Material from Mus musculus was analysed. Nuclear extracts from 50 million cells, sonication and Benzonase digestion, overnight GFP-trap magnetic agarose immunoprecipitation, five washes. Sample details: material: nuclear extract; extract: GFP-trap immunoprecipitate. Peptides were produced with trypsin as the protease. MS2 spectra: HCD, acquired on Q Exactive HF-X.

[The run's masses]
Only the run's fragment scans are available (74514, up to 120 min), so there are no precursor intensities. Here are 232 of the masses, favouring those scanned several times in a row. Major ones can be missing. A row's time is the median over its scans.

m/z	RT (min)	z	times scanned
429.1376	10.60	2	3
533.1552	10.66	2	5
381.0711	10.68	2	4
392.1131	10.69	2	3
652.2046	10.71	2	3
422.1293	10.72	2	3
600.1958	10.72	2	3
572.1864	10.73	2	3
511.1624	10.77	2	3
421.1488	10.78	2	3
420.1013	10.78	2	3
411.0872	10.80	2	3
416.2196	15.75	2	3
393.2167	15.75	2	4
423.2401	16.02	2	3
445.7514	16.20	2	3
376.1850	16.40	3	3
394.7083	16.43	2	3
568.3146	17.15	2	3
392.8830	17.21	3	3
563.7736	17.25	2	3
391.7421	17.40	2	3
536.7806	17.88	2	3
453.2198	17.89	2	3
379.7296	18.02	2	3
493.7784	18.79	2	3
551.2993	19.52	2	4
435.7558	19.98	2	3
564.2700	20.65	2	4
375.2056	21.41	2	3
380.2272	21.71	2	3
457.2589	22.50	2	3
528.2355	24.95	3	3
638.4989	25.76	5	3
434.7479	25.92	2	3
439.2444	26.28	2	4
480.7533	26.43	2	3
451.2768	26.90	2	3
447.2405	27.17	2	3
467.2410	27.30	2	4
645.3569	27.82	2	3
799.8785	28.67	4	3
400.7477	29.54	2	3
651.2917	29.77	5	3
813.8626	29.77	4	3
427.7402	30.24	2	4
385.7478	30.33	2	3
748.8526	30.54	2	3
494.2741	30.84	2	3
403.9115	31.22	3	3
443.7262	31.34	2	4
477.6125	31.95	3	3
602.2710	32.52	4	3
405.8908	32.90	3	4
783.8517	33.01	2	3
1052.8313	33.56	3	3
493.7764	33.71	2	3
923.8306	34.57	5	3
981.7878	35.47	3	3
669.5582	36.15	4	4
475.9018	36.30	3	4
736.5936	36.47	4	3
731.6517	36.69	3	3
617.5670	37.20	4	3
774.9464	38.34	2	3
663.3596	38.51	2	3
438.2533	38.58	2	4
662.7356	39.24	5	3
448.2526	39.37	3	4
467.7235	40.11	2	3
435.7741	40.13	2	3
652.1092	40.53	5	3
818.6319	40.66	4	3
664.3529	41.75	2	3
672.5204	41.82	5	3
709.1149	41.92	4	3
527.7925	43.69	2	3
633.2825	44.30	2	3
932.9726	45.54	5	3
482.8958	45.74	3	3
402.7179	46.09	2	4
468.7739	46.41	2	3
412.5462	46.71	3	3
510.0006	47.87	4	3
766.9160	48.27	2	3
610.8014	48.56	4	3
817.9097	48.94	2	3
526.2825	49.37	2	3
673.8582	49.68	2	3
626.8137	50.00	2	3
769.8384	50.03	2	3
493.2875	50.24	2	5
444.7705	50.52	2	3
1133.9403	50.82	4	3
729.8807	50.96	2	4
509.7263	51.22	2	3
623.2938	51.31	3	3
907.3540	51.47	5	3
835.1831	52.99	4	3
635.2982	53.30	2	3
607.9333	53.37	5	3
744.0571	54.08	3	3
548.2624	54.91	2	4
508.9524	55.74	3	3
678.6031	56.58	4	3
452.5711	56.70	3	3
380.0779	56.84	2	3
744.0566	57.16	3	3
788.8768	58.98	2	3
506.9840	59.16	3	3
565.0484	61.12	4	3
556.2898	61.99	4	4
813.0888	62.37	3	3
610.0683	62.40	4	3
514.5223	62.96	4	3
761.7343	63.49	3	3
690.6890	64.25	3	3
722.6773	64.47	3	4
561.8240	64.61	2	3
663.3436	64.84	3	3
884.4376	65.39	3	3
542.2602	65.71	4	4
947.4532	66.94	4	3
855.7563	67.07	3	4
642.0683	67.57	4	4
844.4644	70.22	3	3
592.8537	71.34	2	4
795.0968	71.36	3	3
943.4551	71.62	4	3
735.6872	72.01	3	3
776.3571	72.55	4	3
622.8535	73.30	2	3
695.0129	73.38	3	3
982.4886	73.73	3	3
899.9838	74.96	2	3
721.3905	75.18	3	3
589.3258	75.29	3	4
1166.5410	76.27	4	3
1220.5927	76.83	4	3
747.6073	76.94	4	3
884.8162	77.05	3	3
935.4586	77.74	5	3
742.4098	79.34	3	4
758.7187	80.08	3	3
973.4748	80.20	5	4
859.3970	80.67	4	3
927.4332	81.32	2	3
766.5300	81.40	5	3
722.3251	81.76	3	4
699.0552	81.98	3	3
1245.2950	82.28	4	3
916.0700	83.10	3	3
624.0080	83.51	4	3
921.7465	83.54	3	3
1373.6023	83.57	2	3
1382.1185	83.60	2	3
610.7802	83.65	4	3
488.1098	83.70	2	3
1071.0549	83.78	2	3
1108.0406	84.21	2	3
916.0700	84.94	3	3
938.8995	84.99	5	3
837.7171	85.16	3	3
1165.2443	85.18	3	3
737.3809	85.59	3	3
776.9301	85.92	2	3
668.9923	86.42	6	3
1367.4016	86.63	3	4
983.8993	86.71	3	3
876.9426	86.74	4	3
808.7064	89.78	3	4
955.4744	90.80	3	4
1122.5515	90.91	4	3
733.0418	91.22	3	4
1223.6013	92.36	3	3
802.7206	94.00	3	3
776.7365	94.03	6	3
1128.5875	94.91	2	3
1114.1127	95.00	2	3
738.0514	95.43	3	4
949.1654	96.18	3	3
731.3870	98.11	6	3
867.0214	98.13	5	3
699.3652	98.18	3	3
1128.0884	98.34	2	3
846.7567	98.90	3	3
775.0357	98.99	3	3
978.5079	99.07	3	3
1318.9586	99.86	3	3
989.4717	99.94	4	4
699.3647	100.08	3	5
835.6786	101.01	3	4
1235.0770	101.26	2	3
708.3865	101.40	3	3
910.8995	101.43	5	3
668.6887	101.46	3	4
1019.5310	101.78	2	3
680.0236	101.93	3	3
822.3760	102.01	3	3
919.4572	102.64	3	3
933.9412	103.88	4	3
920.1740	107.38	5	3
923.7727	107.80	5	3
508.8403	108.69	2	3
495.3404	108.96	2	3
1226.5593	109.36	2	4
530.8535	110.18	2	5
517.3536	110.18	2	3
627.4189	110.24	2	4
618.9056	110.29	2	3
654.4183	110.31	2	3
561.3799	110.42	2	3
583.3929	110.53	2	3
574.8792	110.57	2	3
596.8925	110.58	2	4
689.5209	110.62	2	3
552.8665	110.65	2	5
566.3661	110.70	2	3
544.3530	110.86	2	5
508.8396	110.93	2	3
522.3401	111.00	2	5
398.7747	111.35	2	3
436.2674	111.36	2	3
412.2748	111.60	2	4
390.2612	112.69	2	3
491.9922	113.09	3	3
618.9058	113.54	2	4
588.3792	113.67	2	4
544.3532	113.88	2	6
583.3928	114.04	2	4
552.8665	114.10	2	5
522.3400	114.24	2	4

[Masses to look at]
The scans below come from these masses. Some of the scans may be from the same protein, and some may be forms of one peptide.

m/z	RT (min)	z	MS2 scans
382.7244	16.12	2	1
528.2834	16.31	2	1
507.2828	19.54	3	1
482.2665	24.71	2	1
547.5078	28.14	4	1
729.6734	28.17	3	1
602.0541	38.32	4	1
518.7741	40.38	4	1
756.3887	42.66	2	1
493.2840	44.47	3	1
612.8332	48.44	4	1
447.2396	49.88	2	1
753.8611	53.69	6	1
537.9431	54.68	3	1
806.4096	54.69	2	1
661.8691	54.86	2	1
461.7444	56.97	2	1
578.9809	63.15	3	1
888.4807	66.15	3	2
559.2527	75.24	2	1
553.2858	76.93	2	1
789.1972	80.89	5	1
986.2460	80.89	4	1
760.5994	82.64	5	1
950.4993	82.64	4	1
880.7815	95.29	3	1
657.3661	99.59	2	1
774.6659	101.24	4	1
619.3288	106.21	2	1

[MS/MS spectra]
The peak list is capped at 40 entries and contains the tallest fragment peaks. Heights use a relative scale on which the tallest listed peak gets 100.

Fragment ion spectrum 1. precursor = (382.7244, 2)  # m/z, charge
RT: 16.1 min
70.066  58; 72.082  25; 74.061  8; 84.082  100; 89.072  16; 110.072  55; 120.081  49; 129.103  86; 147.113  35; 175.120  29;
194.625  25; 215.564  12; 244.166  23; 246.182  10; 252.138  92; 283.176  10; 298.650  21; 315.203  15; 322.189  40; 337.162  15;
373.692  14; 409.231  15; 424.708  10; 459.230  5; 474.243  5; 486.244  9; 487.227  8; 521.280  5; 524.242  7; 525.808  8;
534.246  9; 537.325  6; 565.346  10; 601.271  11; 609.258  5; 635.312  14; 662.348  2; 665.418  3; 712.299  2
Ion assignments: 147.113 [y1 +K]; 244.166 [y2 +P]; 315.203 [y3 +A]; 565.346 [y5 +HI]; 283.176 [y5++]; 337.162 [b3 +AQH]; 521.280 [b5 +IA]; 129.103 [y1-H2O]; 252.138 [b5-H2O++]; 322.189 [HIA internal]; 70.066 [immonium P]; 84.082 [immonium K-NH3]; 110.072 [immonium H]
Proposed peptides:
1. AQHIAPK: 98%

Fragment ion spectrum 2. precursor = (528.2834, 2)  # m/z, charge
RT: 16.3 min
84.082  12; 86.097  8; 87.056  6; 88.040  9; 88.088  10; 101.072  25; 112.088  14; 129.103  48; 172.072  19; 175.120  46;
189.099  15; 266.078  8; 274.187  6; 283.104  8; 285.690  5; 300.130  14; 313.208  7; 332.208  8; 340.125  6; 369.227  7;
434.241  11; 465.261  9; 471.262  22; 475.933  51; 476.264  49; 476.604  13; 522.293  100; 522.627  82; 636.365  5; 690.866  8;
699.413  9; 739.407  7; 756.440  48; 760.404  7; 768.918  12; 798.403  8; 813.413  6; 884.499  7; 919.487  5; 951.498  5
Ion assignments: 175.120 [y1 +R]; 274.187 [y2 +V]; 285.690 [y5++ +PAK]; 699.413 [y6 +E]; 756.440 [y7 +G]; 884.499 [y8 +Q]; 471.262 [y9++ +G]; 172.072 [b2 +NG]; 300.130 [b3 +Q]; 739.407 [y7-NH3]; 434.241 [y8-NH3++]; 283.104 [b3-NH3]; 340.125 [b4-NH3]; 87.056 [a1]; 84.082 [immonium K-NH3]; 101.072 [immonium Q]; 112.088 [immonium R-NH3]
Proposed peptides:
1. NGQGEPAKVR: 99%

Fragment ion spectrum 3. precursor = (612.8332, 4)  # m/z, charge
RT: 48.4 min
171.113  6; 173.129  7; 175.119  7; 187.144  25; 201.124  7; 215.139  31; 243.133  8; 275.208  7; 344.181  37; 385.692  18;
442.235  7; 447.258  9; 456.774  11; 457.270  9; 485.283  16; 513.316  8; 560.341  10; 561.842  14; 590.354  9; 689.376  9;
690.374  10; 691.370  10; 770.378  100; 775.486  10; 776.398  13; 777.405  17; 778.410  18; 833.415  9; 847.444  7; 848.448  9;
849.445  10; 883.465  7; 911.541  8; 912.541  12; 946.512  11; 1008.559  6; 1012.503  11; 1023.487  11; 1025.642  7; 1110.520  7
Ion assignments: none
Proposed peptides: unknown

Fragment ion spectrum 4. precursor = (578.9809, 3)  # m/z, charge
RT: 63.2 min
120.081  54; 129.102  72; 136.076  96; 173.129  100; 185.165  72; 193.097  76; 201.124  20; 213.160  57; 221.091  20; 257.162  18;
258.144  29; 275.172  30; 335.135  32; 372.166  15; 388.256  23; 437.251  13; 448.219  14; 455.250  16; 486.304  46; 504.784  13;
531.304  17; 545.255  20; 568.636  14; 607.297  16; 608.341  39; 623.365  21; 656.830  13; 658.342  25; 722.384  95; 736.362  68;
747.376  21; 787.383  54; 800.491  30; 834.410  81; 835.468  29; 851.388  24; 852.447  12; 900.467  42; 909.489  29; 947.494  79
Ion assignments: 275.172 [y2 +QK]; 388.256 [y3 +I]; 608.341 [y5 +GY]; 722.384 [y6 +N]; 835.468 [y7 +I]; 545.255 [b5]; 658.342 [b6 +L]; 787.383 [b7 +E]; 900.467 [b8 +L]; 129.102 [y1-H2O]; 257.162 [y2-H2O]; 258.144 [y2-NH3]; 335.135 [NGY internal]; 448.219 [INGY internal]; 136.076 [immonium Y]
Proposed peptides:
1. SKEEALELINGYIQK: 99%

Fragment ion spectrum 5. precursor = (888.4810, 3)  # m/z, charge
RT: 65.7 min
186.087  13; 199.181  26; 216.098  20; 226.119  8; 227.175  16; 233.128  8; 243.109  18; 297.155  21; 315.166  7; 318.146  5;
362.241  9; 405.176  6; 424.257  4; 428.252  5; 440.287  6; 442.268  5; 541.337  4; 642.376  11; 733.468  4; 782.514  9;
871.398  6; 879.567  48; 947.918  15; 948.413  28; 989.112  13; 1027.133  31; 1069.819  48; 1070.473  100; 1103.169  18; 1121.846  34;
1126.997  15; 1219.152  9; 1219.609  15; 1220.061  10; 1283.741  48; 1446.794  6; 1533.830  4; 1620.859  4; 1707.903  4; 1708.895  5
Ion assignments: 362.241 [y3 +SKK]; 782.514 [y7]; 879.567 [y8 +P]; 440.287 [y8++]; 1283.741 [y12]; 642.376 [y12++]; 1446.794 [y13 +Y]; 1533.830 [y14 +S]; 1620.859 [y15 +S]; 1707.903 [y16 +S]; 1219.152 [y24++]; 227.175 [b2 +LL]; 442.268 [b4 +SQ]; 541.337 [b5 +V]; 424.257 [b4-H2O]; 199.181 [a2]; 216.098 [SGA internal]; 297.155 [SQV-H2O internal]; 315.166 [SQV internal]; 318.146 [PYG internal]; 405.176 [PYGS internal]; 428.252 [LSQV internal]; 1708.895 [y16 isotope]
Proposed peptides:
1. LLSQVSGASLSSSYPYGSPPPLISKK: 90%

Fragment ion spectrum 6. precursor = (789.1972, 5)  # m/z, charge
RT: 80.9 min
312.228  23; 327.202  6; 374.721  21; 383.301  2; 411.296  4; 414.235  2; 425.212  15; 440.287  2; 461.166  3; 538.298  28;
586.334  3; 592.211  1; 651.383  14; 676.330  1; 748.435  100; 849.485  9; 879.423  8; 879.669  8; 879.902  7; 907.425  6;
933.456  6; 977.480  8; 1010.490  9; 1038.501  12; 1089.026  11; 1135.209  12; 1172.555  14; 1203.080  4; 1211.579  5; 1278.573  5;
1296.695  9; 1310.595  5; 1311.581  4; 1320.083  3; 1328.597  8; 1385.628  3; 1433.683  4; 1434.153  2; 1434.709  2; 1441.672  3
Ion assignments: 425.212 [y3 +YSR]; 538.298 [y4 +L]; 651.383 [y5 +L]; 748.435 [y6 +P]; 374.721 [y6++]; 849.485 [y7 +T]; 1296.695 [y11]; 1038.501 [y18++]; 1089.026 [y19++ +T]; 1203.080 [y21++ +DL]; 1135.209 [y29+++]; 312.228 [b3 +VLV]; 411.296 [b4 +V]; 977.480 [b26+++]; 383.301 [a4]; 327.202 [VVQ internal]; 414.235 [VVQS internal]; 440.287 [LVVQ internal]
Proposed peptides:
1. VLVVQSFDMFKDKDLTGPMNENHGLNYTPLLYSR: 90%

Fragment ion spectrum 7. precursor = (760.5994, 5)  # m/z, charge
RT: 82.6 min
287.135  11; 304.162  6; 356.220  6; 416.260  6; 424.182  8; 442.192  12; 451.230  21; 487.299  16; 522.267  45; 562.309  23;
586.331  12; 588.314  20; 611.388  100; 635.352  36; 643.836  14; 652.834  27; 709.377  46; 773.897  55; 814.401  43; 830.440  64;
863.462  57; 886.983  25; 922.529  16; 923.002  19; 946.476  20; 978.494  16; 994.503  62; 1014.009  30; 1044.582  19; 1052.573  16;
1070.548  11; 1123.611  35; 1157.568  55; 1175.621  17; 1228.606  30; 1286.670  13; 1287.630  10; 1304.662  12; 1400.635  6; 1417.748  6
Ion assignments: 416.260 [y3 +QLR]; 487.299 [y4 +A]; 1044.582 [y9]; 1175.621 [y10 +M]; 588.314 [y10++]; 1304.662 [y11 +E]; 652.834 [y11++]; 1417.748 [y12 +L]; 709.377 [y12++]; 773.897 [y13++ +E]; 830.440 [y14++ +L]; 886.983 [y15++ +L]; 814.401 [b15++]; 978.494 [b18++ +ISQ]; 1014.009 [b19++ +A]; 1070.548 [b20++ +L]; 1287.630 [y11-NH3]; 643.836 [y11-H2O++]; 287.135 [SQA internal]; 356.220 [LLE internal]
Proposed peptides:
1. IVKPNGEKPDEFESGISQALLELEMNSDLKAQLR: 90%
Apparently also in the isolation window: IRELVPESQAYMDLLAFER/3 at m/z 760.73, with 304.162 [y2]; 451.230 [y3]; 522.267 [y4]; 611.388 [b5]; 635.352 [y5]; 863.462 [y7]; 994.503 [y8]; 1052.573 [b9]; 1123.611 [b10]; 1157.568 [y9]; 1228.606 [y10]; 1286.670 [b11]

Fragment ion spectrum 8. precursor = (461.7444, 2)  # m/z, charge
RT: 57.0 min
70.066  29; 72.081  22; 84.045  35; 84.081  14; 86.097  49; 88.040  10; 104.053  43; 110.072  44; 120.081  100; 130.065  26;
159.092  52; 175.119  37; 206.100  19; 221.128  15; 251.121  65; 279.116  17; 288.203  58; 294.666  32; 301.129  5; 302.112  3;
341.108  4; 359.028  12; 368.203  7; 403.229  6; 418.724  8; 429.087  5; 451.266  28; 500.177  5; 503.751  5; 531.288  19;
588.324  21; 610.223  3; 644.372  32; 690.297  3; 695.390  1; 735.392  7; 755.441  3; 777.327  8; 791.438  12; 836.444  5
Ion assignments: 175.119 [y1 +R]; 288.203 [y2 +L]; 403.229 [y3 +D]; 531.288 [y4 +Q]; 644.372 [y5 +L]; 791.438 [y6 +F]; 279.116 [b2 +MF]; 251.121 [a2]; 84.045 [immonium Q-NH3]; 86.097 [immonium L/I]; 88.040 [immonium D]; 104.053 [immonium M]; 120.081 [immonium F]
Proposed peptides:
1. MFLQDLR: 99%
Apparently also in the isolation window: QDDWTFHYLR/3 at m/z 460.88, with 451.266 [y3]; 588.324 [y4]; 735.392 [y5]; 836.444 [y6]

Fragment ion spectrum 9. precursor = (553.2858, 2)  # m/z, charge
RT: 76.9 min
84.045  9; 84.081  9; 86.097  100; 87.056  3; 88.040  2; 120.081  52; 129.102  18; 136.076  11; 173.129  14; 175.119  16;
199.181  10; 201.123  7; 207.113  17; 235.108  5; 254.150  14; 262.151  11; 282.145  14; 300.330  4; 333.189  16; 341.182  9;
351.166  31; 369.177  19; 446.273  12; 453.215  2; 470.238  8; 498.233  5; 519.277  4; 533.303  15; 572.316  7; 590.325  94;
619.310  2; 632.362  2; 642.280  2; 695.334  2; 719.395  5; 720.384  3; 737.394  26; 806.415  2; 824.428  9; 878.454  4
Ion assignments: 175.119 [y1 +R]; 262.151 [y2 +S]; 333.189 [y3 +A]; 446.273 [y4 +L]; 533.303 [y5 +S]; 590.325 [y6 +G]; 737.394 [y7 +F]; 824.428 [y8 +S]; 282.145 [b3 +(pyro)-QGL]; 369.177 [b4 +S]; 572.316 [y6-H2O]; 806.415 [y8-H2O]; 351.166 [b4-H2O]; 498.233 [b5-H2O]; 84.045 [a1]; 254.150 [a3]; 341.182 [a4]; 173.129 [LS-CO internal]; 201.123 [LS internal]; 207.113 [SF-CO internal]; 235.108 [SF internal]; 86.097 [immonium L/I]; 120.081 [immonium F]
Proposed peptides:
1. (pyro)-QGLSFGSLASR: 99%

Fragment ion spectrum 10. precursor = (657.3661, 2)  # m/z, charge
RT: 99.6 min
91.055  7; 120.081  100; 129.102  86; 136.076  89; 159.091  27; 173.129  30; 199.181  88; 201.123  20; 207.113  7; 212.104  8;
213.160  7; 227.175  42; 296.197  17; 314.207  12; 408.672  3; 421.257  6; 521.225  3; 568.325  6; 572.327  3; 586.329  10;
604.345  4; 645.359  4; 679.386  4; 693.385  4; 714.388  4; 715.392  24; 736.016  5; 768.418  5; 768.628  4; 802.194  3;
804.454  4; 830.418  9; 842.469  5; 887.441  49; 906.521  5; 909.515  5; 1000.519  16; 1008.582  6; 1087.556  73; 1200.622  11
Ion assignments: 421.257 [y3 +FVR]; 568.325 [y4 +F]; 715.392 [y5 +F]; 830.418 [y6 +D]; 887.441 [y7 +G]; 1000.519 [y8 +L]; 1087.556 [y9 +S]; 227.175 [b2 +IL]; 314.207 [b3 +S]; 296.197 [b3-H2O]; 199.181 [a2]; 173.129 [LS-CO internal]; 201.123 [LS internal]; 120.081 [immonium F]
Proposed peptides:
1. ILSLGDFFFVR: 99%

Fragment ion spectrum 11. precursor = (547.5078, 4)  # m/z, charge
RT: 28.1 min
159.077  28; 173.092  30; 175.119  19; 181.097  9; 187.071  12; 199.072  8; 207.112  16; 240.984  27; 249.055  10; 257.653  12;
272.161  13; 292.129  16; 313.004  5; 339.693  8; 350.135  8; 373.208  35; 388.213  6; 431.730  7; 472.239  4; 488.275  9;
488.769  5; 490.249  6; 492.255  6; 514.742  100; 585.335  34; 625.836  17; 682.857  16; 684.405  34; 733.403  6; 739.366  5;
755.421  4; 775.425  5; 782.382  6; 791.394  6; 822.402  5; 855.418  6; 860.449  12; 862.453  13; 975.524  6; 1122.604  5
Ion assignments: 373.208 [y3 +PEK]; 775.425 [y6 +HKH]; 388.213 [y6++]; 862.453 [y7 +S]; 431.730 [y7++]; 488.275 [y8++ +L]; 1122.604 [y9 +F]; 625.836 [y11++ +GA]; 682.857 [y12++ +N]; 855.418 [y15++ +ESE]; 187.071 [b2 +DA]; 350.135 [b3 +Y]; 492.255 [y4-H2O]; 782.382 [y14-NH3++]; 159.077 [a2]; 490.249 [SHKH internal]
Proposed peptides:
1. DAYQESENGAFLSHKHPEK: 99%

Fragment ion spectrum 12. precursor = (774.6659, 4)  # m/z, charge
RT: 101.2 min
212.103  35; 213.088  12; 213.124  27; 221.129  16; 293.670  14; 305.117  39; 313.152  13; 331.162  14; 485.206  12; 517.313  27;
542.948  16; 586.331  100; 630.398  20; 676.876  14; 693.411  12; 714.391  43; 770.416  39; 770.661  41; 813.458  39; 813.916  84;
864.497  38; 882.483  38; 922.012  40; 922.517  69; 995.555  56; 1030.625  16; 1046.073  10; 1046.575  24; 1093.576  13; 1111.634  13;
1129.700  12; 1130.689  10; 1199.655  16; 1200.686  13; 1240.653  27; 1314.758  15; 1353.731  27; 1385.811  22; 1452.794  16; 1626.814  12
Ion assignments: 517.313 [y5]; 630.398 [y6 +L]; 882.483 [y8 +DH]; 995.555 [y9 +I]; 1199.655 [y11 +GF]; 1626.814 [y15]; 813.916 [y15++]; 542.948 [y15+++]; 485.206 [b4-NH3]; 1093.576 [b9-NH3]; 1240.653 [b10-NH3]; 1353.731 [b11-NH3]; 676.876 [b11-H2O++]; 1452.794 [b12-NH3]; 770.416 [precursor-NH3++++]; 770.661 [precursor-NH3++++ isotope]
Proposed peptides:
1. QMELEIRPLFLVPDTNGFIDHLASLAR: 60%

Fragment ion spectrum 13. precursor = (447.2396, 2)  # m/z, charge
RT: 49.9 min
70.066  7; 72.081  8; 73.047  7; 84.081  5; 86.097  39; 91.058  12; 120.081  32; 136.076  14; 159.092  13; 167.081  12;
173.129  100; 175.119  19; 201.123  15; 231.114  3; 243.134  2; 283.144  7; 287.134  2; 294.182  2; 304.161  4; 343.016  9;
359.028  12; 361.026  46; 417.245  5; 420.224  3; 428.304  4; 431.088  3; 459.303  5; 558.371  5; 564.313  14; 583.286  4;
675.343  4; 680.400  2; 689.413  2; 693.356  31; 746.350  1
Ion assignments: 175.119 [y1 +R]; 304.161 [y2 +E]; 417.245 [y3 +L]; 564.313 [y4 +F]; 693.356 [y5 +E]; 201.123 [b2 +SI]; 287.134 [y2-NH3]; 675.343 [y5-H2O]; 173.129 [a2]; 243.134 [IE internal]; 86.097 [immonium L/I]; 120.081 [immonium F]
Proposed peptides:
1. SIEFLER: 99%

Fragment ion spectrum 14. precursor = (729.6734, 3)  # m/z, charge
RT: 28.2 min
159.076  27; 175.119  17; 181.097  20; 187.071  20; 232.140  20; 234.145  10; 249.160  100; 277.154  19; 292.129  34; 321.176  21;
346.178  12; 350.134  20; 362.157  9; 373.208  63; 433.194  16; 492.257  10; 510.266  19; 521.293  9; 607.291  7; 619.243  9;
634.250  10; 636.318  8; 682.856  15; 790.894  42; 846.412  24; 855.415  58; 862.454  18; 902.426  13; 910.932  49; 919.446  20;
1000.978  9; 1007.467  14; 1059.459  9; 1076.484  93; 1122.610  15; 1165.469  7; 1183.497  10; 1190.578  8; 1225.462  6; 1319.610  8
The same neutral mass as scan 11, in a different charge state and at about the same time. Recurring here: scan 11's b2, b3, y3, y7, y9, y12++ and y15++.
Ion assignments: 373.208 [y3 +PEK]; 510.266 [y4 +H]; 862.454 [y7 +SHK]; 1122.610 [y9 +FL]; 682.856 [y12++ +NGA]; 790.894 [y14++ +SE]; 855.415 [y15++ +E]; 919.446 [y16++ +Q]; 1000.978 [y17++ +Y]; 187.071 [b2 +DA]; 350.134 [b3 +Y]; 492.257 [y4-H2O]; 846.412 [y15-H2O++]; 910.932 [y16-NH3++]; 159.076 [a2]; 292.129 [YQ internal]
Proposed peptides:
1. DAYQESENGAFLSHKHPEK: 99%

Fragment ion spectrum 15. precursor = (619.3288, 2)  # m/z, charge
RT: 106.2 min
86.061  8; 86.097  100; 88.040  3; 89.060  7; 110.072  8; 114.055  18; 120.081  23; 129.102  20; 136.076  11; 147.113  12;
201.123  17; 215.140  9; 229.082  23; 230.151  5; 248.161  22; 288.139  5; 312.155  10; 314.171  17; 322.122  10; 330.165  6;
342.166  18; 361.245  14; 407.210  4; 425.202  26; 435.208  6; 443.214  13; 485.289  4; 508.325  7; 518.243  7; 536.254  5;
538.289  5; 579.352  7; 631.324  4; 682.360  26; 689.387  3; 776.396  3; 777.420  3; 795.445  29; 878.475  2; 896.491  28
Ion assignments: 147.113 [y1 +K]; 248.161 [y2 +T]; 361.245 [y3 +L]; 579.352 [y5 +AF]; 682.360 [y6 +C]; 795.445 [y7 +L]; 896.491 [y8 +T]; 114.055 [b1 +(ac)-A]; 229.082 [b2 +D]; 342.166 [b3 +L]; 443.214 [b4 +T]; 129.102 [y1-H2O]; 230.151 [y2-H2O]; 878.475 [y8-H2O]; 425.202 [b4-H2O]; 538.289 [b5-H2O]; 86.061 [a1]; 314.171 [a3]; 215.140 [LT internal]; 288.139 [LCA internal]; 312.155 [DLT-H2O internal]; 322.122 [CAF internal]; 330.165 [DLT internal]; 435.208 [LCAF internal]; 86.097 [immonium L/I]; 88.040 [immonium D]; 120.081 [immonium F]
Proposed peptides:
1. (ac)-ADLTLCAFLTK: 99%

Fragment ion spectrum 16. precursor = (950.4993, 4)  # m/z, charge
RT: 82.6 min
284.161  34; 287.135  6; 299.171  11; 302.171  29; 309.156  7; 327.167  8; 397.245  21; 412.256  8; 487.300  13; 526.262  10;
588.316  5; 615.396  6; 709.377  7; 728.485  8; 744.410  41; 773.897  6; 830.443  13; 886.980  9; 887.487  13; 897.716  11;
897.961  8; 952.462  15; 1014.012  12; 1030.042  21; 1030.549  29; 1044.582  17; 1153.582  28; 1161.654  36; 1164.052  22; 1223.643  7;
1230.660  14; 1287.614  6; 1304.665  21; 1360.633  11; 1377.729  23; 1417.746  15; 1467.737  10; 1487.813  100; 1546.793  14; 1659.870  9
The same neutral mass as scan 7, in a different charge state and at about the same time. Recurring here: that scan's y9, y10++, y11, y12, y12++, y13++, y14++ and y15++.
Ion assignments: 487.300 [y4]; 615.396 [y5 +K]; 728.485 [y6 +L]; 1044.582 [y9 +NSD]; 588.316 [y10++ +M]; 1304.665 [y11 +E]; 1417.746 [y12 +L]; 709.377 [y12++]; 1546.793 [y13 +E]; 773.897 [y13++]; 1659.870 [y14 +L]; 830.443 [y14++]; 886.980 [y15++ +L]; 1030.042 [y18++ +SQA]; 1153.582 [y31+++]; 1014.012 [b19++]; 287.135 [SQA internal]; 526.262 [PNGEK internal]; 887.487 [y15++ isotope]; 1030.549 [y18++ isotope]
Proposed peptides:
1. IVKPNGEKPDEFESGISQALLELEMNSDLKAQLR: 90%

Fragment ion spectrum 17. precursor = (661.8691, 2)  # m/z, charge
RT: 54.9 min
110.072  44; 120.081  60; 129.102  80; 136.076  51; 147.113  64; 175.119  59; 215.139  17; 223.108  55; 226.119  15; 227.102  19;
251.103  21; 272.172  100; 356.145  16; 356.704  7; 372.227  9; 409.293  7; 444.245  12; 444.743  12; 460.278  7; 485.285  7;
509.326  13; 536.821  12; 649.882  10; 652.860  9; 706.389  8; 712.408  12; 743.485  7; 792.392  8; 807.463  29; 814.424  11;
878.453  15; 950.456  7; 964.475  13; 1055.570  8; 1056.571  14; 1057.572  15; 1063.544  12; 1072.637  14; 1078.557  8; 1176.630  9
Ion assignments: 147.113 [y1 +K]; 743.485 [y6]; 1072.637 [y9 +TEV]; 536.821 [y9++]; 251.103 [b2 +SY]; 964.475 [b8]; 1063.544 [b9 +V]; 1176.630 [b10 +I]; 129.102 [y1-H2O]; 223.108 [a2]; 652.860 [precursor-H2O++]; 136.076 [immonium Y]
Proposed peptides:
1. SYTEVIRDVIK: 99%

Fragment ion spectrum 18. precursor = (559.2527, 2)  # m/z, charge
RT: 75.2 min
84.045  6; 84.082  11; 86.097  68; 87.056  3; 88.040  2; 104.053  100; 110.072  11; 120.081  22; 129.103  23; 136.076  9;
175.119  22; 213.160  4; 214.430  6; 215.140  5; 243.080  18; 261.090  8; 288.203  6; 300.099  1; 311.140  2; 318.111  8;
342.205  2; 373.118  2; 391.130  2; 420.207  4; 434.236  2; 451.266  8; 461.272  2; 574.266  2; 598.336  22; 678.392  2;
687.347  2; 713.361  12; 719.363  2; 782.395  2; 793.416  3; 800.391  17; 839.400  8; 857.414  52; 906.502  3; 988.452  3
Ion assignments: 175.119 [y1 +R]; 288.203 [y2 +L]; 451.266 [y3 +Y]; 598.336 [y4 +F]; 713.361 [y5 +D]; 800.391 [y6 +S]; 857.414 [y7 +G]; 988.452 [y8 +M]; 261.090 [b2 +(ac)-SM]; 318.111 [b3 +G]; 434.236 [y3-NH3]; 839.400 [y7-H2O]; 420.207 [y7-H2O++]; 243.080 [b2-H2O]; 300.099 [b3-H2O]; 311.140 [FY internal]; 391.130 [MGSD internal]; 86.097 [immonium L/I]; 88.040 [immonium D]; 104.053 [immonium M]; 120.081 [immonium F]; 136.076 [immonium Y]
Proposed peptides:
1. (ac)-SMGSDFYLR: 99%

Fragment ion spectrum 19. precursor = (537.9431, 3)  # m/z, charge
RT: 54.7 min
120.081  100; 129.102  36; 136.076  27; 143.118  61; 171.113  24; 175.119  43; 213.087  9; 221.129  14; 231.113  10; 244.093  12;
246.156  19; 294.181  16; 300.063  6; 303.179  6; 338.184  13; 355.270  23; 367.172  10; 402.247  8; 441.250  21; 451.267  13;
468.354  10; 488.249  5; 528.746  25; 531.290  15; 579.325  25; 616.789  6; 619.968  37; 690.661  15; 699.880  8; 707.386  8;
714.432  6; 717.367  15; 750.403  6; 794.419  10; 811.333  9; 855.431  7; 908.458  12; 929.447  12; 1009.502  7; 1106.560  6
Ion assignments: 175.119 [y1 +R]; 338.184 [y2 +Y]; 451.267 [y3 +L]; 579.325 [y4 +Q]; 707.386 [y5 +Q]; 794.419 [y6 +S]; 908.458 [y7 +N]; 1009.502 [y8 +T]; 1106.560 [y9 +P]; 171.113 [b2 +GI]; 488.249 [b5-H2O]; 143.118 [a2]; 120.081 [immonium F]; 136.076 [immonium Y]
Proposed peptides:
1. GIFTSPTNSQQLYR: 99%

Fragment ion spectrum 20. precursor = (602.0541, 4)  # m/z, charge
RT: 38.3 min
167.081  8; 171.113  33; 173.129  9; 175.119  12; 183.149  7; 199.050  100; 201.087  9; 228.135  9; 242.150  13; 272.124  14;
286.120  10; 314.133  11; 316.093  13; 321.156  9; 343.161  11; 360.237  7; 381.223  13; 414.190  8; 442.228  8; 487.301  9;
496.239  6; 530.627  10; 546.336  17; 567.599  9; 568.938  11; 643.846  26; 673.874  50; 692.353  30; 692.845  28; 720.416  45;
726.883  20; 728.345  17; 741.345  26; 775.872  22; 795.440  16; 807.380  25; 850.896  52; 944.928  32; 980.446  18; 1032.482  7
Ion assignments: 381.223 [y3 +PHK]; 720.416 [y6 +PKN]; 673.874 [y12++]; 171.113 [b2 +VA]; 242.150 [b3 +A]; 442.228 [b5 +AE]; 272.124 [AAE internal]; 314.133 [PTD internal]; 343.161 [AAAE internal]
Proposed peptides:
1. VAAAEASTDDQPTDLSLPKNPHK: 90%

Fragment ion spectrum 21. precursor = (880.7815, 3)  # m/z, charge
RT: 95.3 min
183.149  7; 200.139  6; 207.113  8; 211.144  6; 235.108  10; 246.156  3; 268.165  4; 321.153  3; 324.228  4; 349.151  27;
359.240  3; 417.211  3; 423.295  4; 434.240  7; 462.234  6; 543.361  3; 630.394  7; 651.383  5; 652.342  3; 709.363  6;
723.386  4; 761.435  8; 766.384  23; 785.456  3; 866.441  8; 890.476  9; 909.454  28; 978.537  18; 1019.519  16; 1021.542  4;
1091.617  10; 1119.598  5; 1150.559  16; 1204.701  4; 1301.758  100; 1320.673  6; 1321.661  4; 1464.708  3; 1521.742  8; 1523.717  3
Ion assignments: 246.156 [y2 +AR]; 359.240 [y3 +L]; 543.361 [y5 +AL]; 630.394 [y6 +S]; 761.435 [y7 +M]; 890.476 [y8 +E]; 1019.519 [y9 +E]; 1150.559 [y10 +M]; 1464.708 [y14]; 1521.742 [y15 +G]; 866.441 [y17++ +PL]; 909.454 [b10]; 1119.598 [b12 +PL]; 1320.673 [b15 +GGS]; 268.165 [GPL internal]; 324.228 [LPL internal]
Proposed peptides:
1. ADAGRGNGPLPLGGSGLMEEMSALLAR: 90%

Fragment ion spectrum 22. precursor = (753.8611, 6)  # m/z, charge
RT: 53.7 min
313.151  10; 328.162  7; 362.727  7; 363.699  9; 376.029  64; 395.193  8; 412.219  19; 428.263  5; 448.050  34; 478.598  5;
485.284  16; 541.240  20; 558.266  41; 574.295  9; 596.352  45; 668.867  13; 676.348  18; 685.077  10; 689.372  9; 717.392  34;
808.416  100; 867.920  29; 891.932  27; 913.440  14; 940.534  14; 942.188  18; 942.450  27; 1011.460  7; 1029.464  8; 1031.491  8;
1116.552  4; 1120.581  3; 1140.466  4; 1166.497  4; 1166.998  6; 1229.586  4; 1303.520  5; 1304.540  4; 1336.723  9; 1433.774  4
Ion assignments: none
Proposed peptides: unknown

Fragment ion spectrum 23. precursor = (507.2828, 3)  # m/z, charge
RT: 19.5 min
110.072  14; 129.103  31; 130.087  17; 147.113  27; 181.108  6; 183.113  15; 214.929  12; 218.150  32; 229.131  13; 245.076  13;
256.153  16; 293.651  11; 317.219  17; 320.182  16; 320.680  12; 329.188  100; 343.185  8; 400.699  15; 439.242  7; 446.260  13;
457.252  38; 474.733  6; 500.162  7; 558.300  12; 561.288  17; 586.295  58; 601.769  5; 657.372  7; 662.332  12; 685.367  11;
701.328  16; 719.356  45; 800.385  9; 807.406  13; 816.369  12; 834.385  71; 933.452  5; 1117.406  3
Ion assignments: none
Proposed peptides: none found
Several fragments fit a peptide of similar m/z: RKGDEVDGTDEVAK/3 at m/z 506.92, with 147.113 [y1]; 218.150 [y2]; 317.219 [y3]; 446.260 [y4]; 457.252 [b4]; 561.288 [y5]; 586.295 [b5]; 662.332 [y6]; 685.367 [b6]; 719.356 [y7]; 800.385 [b7]; 834.385 [y8]; 933.452 [y9]

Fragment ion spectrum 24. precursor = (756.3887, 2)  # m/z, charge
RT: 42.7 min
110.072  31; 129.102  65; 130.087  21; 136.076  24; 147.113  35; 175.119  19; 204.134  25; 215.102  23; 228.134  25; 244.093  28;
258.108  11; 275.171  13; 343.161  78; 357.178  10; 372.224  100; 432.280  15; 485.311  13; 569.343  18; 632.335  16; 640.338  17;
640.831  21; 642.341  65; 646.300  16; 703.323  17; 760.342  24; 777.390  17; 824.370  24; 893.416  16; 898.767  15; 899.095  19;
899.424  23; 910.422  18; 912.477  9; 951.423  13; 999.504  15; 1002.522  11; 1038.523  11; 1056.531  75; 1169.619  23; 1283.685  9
Ion assignments: 147.113 [y1 +K]; 432.280 [y4 +TAL]; 569.343 [y5 +H]; 912.477 [y8 +DDI]; 999.504 [y9 +S]; 1056.531 [y10 +G]; 1169.619 [y11 +L]; 215.102 [b2 +VD]; 343.161 [b3 +Q]; 129.102 [y1-H2O]; 130.087 [y1-NH3]; 1038.523 [y10-H2O]; 640.338 [y12-H2O++]; 640.831 [y12-NH3++]; 357.178 [DQL internal]; 110.072 [immonium H]
Proposed peptides:
1. VDQLGSDDIHTALK: 99%

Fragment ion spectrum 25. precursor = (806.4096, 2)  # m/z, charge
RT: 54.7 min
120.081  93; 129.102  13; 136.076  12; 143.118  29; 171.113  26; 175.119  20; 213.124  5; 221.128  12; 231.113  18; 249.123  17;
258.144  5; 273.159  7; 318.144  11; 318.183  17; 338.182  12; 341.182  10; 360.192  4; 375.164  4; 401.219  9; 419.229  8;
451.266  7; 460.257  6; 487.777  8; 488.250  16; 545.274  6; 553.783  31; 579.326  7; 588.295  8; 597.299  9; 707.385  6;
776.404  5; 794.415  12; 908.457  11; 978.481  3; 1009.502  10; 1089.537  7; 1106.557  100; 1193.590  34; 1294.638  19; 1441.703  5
The same neutral mass as scan 19, in a different charge state and at about the same time. Recurring here: that scan's y2, y3, y4, y5, y6, y7, y8 and y9.
Ion assignments: 175.119 [y1 +R]; 338.182 [y2 +Y]; 451.266 [y3 +L]; 579.326 [y4 +Q]; 707.385 [y5 +Q]; 794.415 [y6 +S]; 908.457 [y7 +N]; 1009.502 [y8 +T]; 1106.557 [y9 +P]; 553.783 [y9++]; 1193.590 [y10 +S]; 597.299 [y10++]; 1294.638 [y11 +T]; 1441.703 [y12 +F]; 171.113 [b2 +GI]; 318.183 [b3 +F]; 419.229 [b4 +T]; 776.404 [y6-H2O]; 1089.537 [y9-NH3]; 545.274 [y9-NH3++]; 588.295 [y10-H2O++]; 401.219 [b4-H2O]; 488.250 [b5-H2O]; 143.118 [a2]; 221.128 [FT-CO internal]; 231.113 [FT-H2O internal]; 249.123 [FT internal]; 120.081 [immonium F]; 136.076 [immonium Y]
Proposed peptides:
1. GIFTSPTNSQQLYR: 99%

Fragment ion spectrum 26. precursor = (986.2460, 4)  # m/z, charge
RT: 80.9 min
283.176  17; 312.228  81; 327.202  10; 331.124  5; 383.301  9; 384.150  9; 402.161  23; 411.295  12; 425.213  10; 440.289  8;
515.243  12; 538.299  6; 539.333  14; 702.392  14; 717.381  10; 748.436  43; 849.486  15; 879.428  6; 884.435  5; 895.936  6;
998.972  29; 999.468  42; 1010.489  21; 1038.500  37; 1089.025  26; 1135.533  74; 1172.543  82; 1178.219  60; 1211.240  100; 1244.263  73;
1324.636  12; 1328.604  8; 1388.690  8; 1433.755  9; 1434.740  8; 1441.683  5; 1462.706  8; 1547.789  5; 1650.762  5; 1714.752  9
The same neutral mass as scan 6, at another charge and at about the same time. Recurring here: scan 6's b3, b4, y3, y4, y6, y7, y18++ and y19++.
Ion assignments: 425.213 [y3 +YSR]; 538.299 [y4 +L]; 748.436 [y6 +PL]; 849.486 [y7 +T]; 1433.755 [y12]; 717.381 [y12++]; 1547.789 [y13 +N]; 895.936 [y15++ +NE]; 1038.500 [y18++ +GPM]; 1089.025 [y19++ +T]; 1324.636 [y23++]; 1388.690 [y24++ +K]; 312.228 [b3 +VLV]; 411.295 [b4 +V]; 383.301 [a4]; 327.202 [VVQ internal]; 440.289 [LVVQ internal]
Proposed peptides:
1. VLVVQSFDMFKDKDLTGPMNENHGLNYTPLLYSR: 90%
Apparently also in the isolation window: SGDAAIVDMVPGKPM(ox)CVESFSDYPPLGR/3 at m/z 985.46, with 331.124 [b4]; 402.161 [b5]; 515.243 [b6]; 539.333 [y5]; 702.392 [y6]

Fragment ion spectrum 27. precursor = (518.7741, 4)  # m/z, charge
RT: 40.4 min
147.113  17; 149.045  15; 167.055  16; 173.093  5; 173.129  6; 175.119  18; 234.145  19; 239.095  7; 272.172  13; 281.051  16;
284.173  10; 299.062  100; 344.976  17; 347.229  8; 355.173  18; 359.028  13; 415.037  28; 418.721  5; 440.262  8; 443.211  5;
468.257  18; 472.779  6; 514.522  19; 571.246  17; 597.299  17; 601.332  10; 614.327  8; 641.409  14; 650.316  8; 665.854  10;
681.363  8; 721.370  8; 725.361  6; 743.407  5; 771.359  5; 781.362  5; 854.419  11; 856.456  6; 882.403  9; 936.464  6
Ion assignments: 147.113 [y1 +K]; 234.145 [y2 +S]; 347.229 [y3 +L]; 472.779 [y8++]; 601.332 [y10++ +EQ]; 665.854 [y11++ +E]; 614.327 [b5]; 721.370 [y12-NH3++]; 355.173 [b3-NH3]; 468.257 [b4-NH3]; 597.299 [b5-NH3]; 725.361 [b6-NH3]; 854.419 [b14-H2O++]; 514.522 [precursor-NH3++++]
Proposed peptides:
1. QSRLEQEEQQRLAELSK: 90%

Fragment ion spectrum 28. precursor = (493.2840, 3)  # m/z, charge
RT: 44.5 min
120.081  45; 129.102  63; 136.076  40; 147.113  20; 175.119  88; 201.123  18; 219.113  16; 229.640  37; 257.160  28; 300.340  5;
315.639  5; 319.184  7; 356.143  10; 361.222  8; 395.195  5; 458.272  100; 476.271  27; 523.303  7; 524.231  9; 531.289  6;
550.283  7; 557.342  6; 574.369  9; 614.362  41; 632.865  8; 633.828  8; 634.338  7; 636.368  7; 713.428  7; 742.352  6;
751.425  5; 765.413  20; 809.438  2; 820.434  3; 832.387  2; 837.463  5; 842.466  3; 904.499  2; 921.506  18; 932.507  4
Ion assignments: 175.119 [y1 +R]; 361.222 [y3 +VS]; 458.272 [y4 +P]; 229.640 [y4++]; 557.342 [y5 +V]; 614.362 [y6 +G]; 713.428 [y7 +V]; 842.466 [y8 +E]; 636.368 [b6]; 765.413 [b7 +E]; 921.506 [b9 +VG]; 356.143 [PEE internal]; 395.195 [PAPE internal]; 524.231 [PAPEE internal]
Proposed peptides:
1. KLPAPEEVGVPVSR: 99%

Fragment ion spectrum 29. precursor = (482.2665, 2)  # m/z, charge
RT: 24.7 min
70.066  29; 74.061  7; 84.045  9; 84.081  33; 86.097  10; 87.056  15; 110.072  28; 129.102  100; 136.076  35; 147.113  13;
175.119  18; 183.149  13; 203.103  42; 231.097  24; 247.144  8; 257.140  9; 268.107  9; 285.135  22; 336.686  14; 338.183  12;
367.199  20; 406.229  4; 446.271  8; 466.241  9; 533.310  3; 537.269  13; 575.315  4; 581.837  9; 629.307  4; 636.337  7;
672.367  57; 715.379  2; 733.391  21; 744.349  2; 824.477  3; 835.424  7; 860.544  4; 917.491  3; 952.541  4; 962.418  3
Ion assignments: 175.119 [y1 +R]; 446.271 [y4 +SLA]; 575.315 [y5 +E]; 672.367 [y6 +P]; 336.686 [y6++]; 835.424 [y7 +Y]; 70.066 [immonium P]; 84.045 [immonium E-H2O]; 84.081 [immonium K-NH3]; 86.097 [immonium L/I]; 136.076 [immonium Y]
Proposed peptides:
1. KYPESLAR: 99%
Apparently also in the isolation window: TEPVMGTTK/2 at m/z 482.24, with 147.113 [y1]; 231.097 [b2]; 406.229 [y4]; 537.269 [y5]; 636.337 [y6]; 733.391 [y7]

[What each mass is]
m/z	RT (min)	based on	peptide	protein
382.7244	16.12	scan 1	AQHIAPK	Smg6
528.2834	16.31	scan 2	NGQGEPAKVR	Pin1
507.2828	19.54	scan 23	unknown	-
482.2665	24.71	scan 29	KYPESLAR	Arid5b
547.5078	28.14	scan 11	DAYQESENGAFLSHKHPEK	Arid5b
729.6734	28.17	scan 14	DAYQESENGAFLSHKHPEK	Arid5b
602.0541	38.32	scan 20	VAAAEASTDDQPTDLSLPKNPHK	Arid5b
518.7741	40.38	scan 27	QSRLEQEEQQRLAELSK	Timm50
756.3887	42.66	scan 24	VDQLGSDDIHTALK	Arid5b
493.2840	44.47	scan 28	KLPAPEEVGVPVSR	Usp36
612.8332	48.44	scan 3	unknown	-
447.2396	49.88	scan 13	SIEFLER	Smg6
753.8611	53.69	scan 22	unknown	-
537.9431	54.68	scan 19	GIFTSPTNSQQLYR	Arid5b
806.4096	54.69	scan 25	GIFTSPTNSQQLYR	Arid5b
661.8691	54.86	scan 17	SYTEVIRDVIK	Snrnp48
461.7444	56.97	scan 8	MFLQDLR	Zc3hav1l
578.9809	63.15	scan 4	SKEEALELINGYIQK	Pin1
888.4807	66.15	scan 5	LLSQVSGASLSSSYPYGSPPPLISKK	Arid5b
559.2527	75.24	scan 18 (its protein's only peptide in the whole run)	(ac)-SMGSDFYLR	Magohb (rests on one peptide)
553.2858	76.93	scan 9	(pyro)-QGLSFGSLASR	Timm50
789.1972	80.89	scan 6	VLVVQSFDMFKDKDLTGPMNENHGLNYTPLLYSR	Arid5b
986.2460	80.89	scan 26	VLVVQSFDMFKDKDLTGPMNENHGLNYTPLLYSR	Arid5b
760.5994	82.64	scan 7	IVKPNGEKPDEFESGISQALLELEMNSDLKAQLR	Rps7
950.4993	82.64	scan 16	IVKPNGEKPDEFESGISQALLELEMNSDLKAQLR	Rps7
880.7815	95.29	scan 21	ADAGRGNGPLPLGGSGLMEEMSALLAR	Enah
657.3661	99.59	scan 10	ILSLGDFFFVR	Arid5b
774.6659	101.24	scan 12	QMELEIRPLFLVPDTNGFIDHLASLAR (uncertain)	Smg6, if the peptide is right
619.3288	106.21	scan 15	(ac)-ADLTLCAFLTK	Zc3hav1l

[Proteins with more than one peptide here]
- Scans 1 and 13: 2 peptides of Telomerase-binding protein EST1A (Smg6, P61406). These scans cover residues 757-763 and 1309-1315 of its 1418 residues. Scan 12 may belong here too.
- Scans 2 and 4: 2 peptides of Peptidyl-prolyl cis-trans isomerase NIMA-interacting 1 (Pin1, Q9QUR7). These scans cover residues 49-58 and 83-97 of its 165 residues.
- Scans 5, 6, 10, 11, 14, 19, 20, 24, 25, 26 and 29: 8 peptides of AT-rich interactive domain-containing protein 5B (Arid5b, Q8BM75). These scans cover residues 35-45, 630-643, 648-681, 695-720, 860-878, 894-916, 967-974 and 1129-1142 of its 1188 residues.
- Scans 8 and 15: 2 peptides of Zinc finger CCCH-type antiviral protein 1-like (Zc3hav1l, Q8BFR1). These scans cover residues 2-12 and 21-27 of its 296 residues.
- Scans 9 and 27: 2 peptides of Mitochondrial import inner membrane translocase subunit TIM50 (Timm50, Q9D880). These scans cover residues 315-331 and 335-345 of its 353 residues.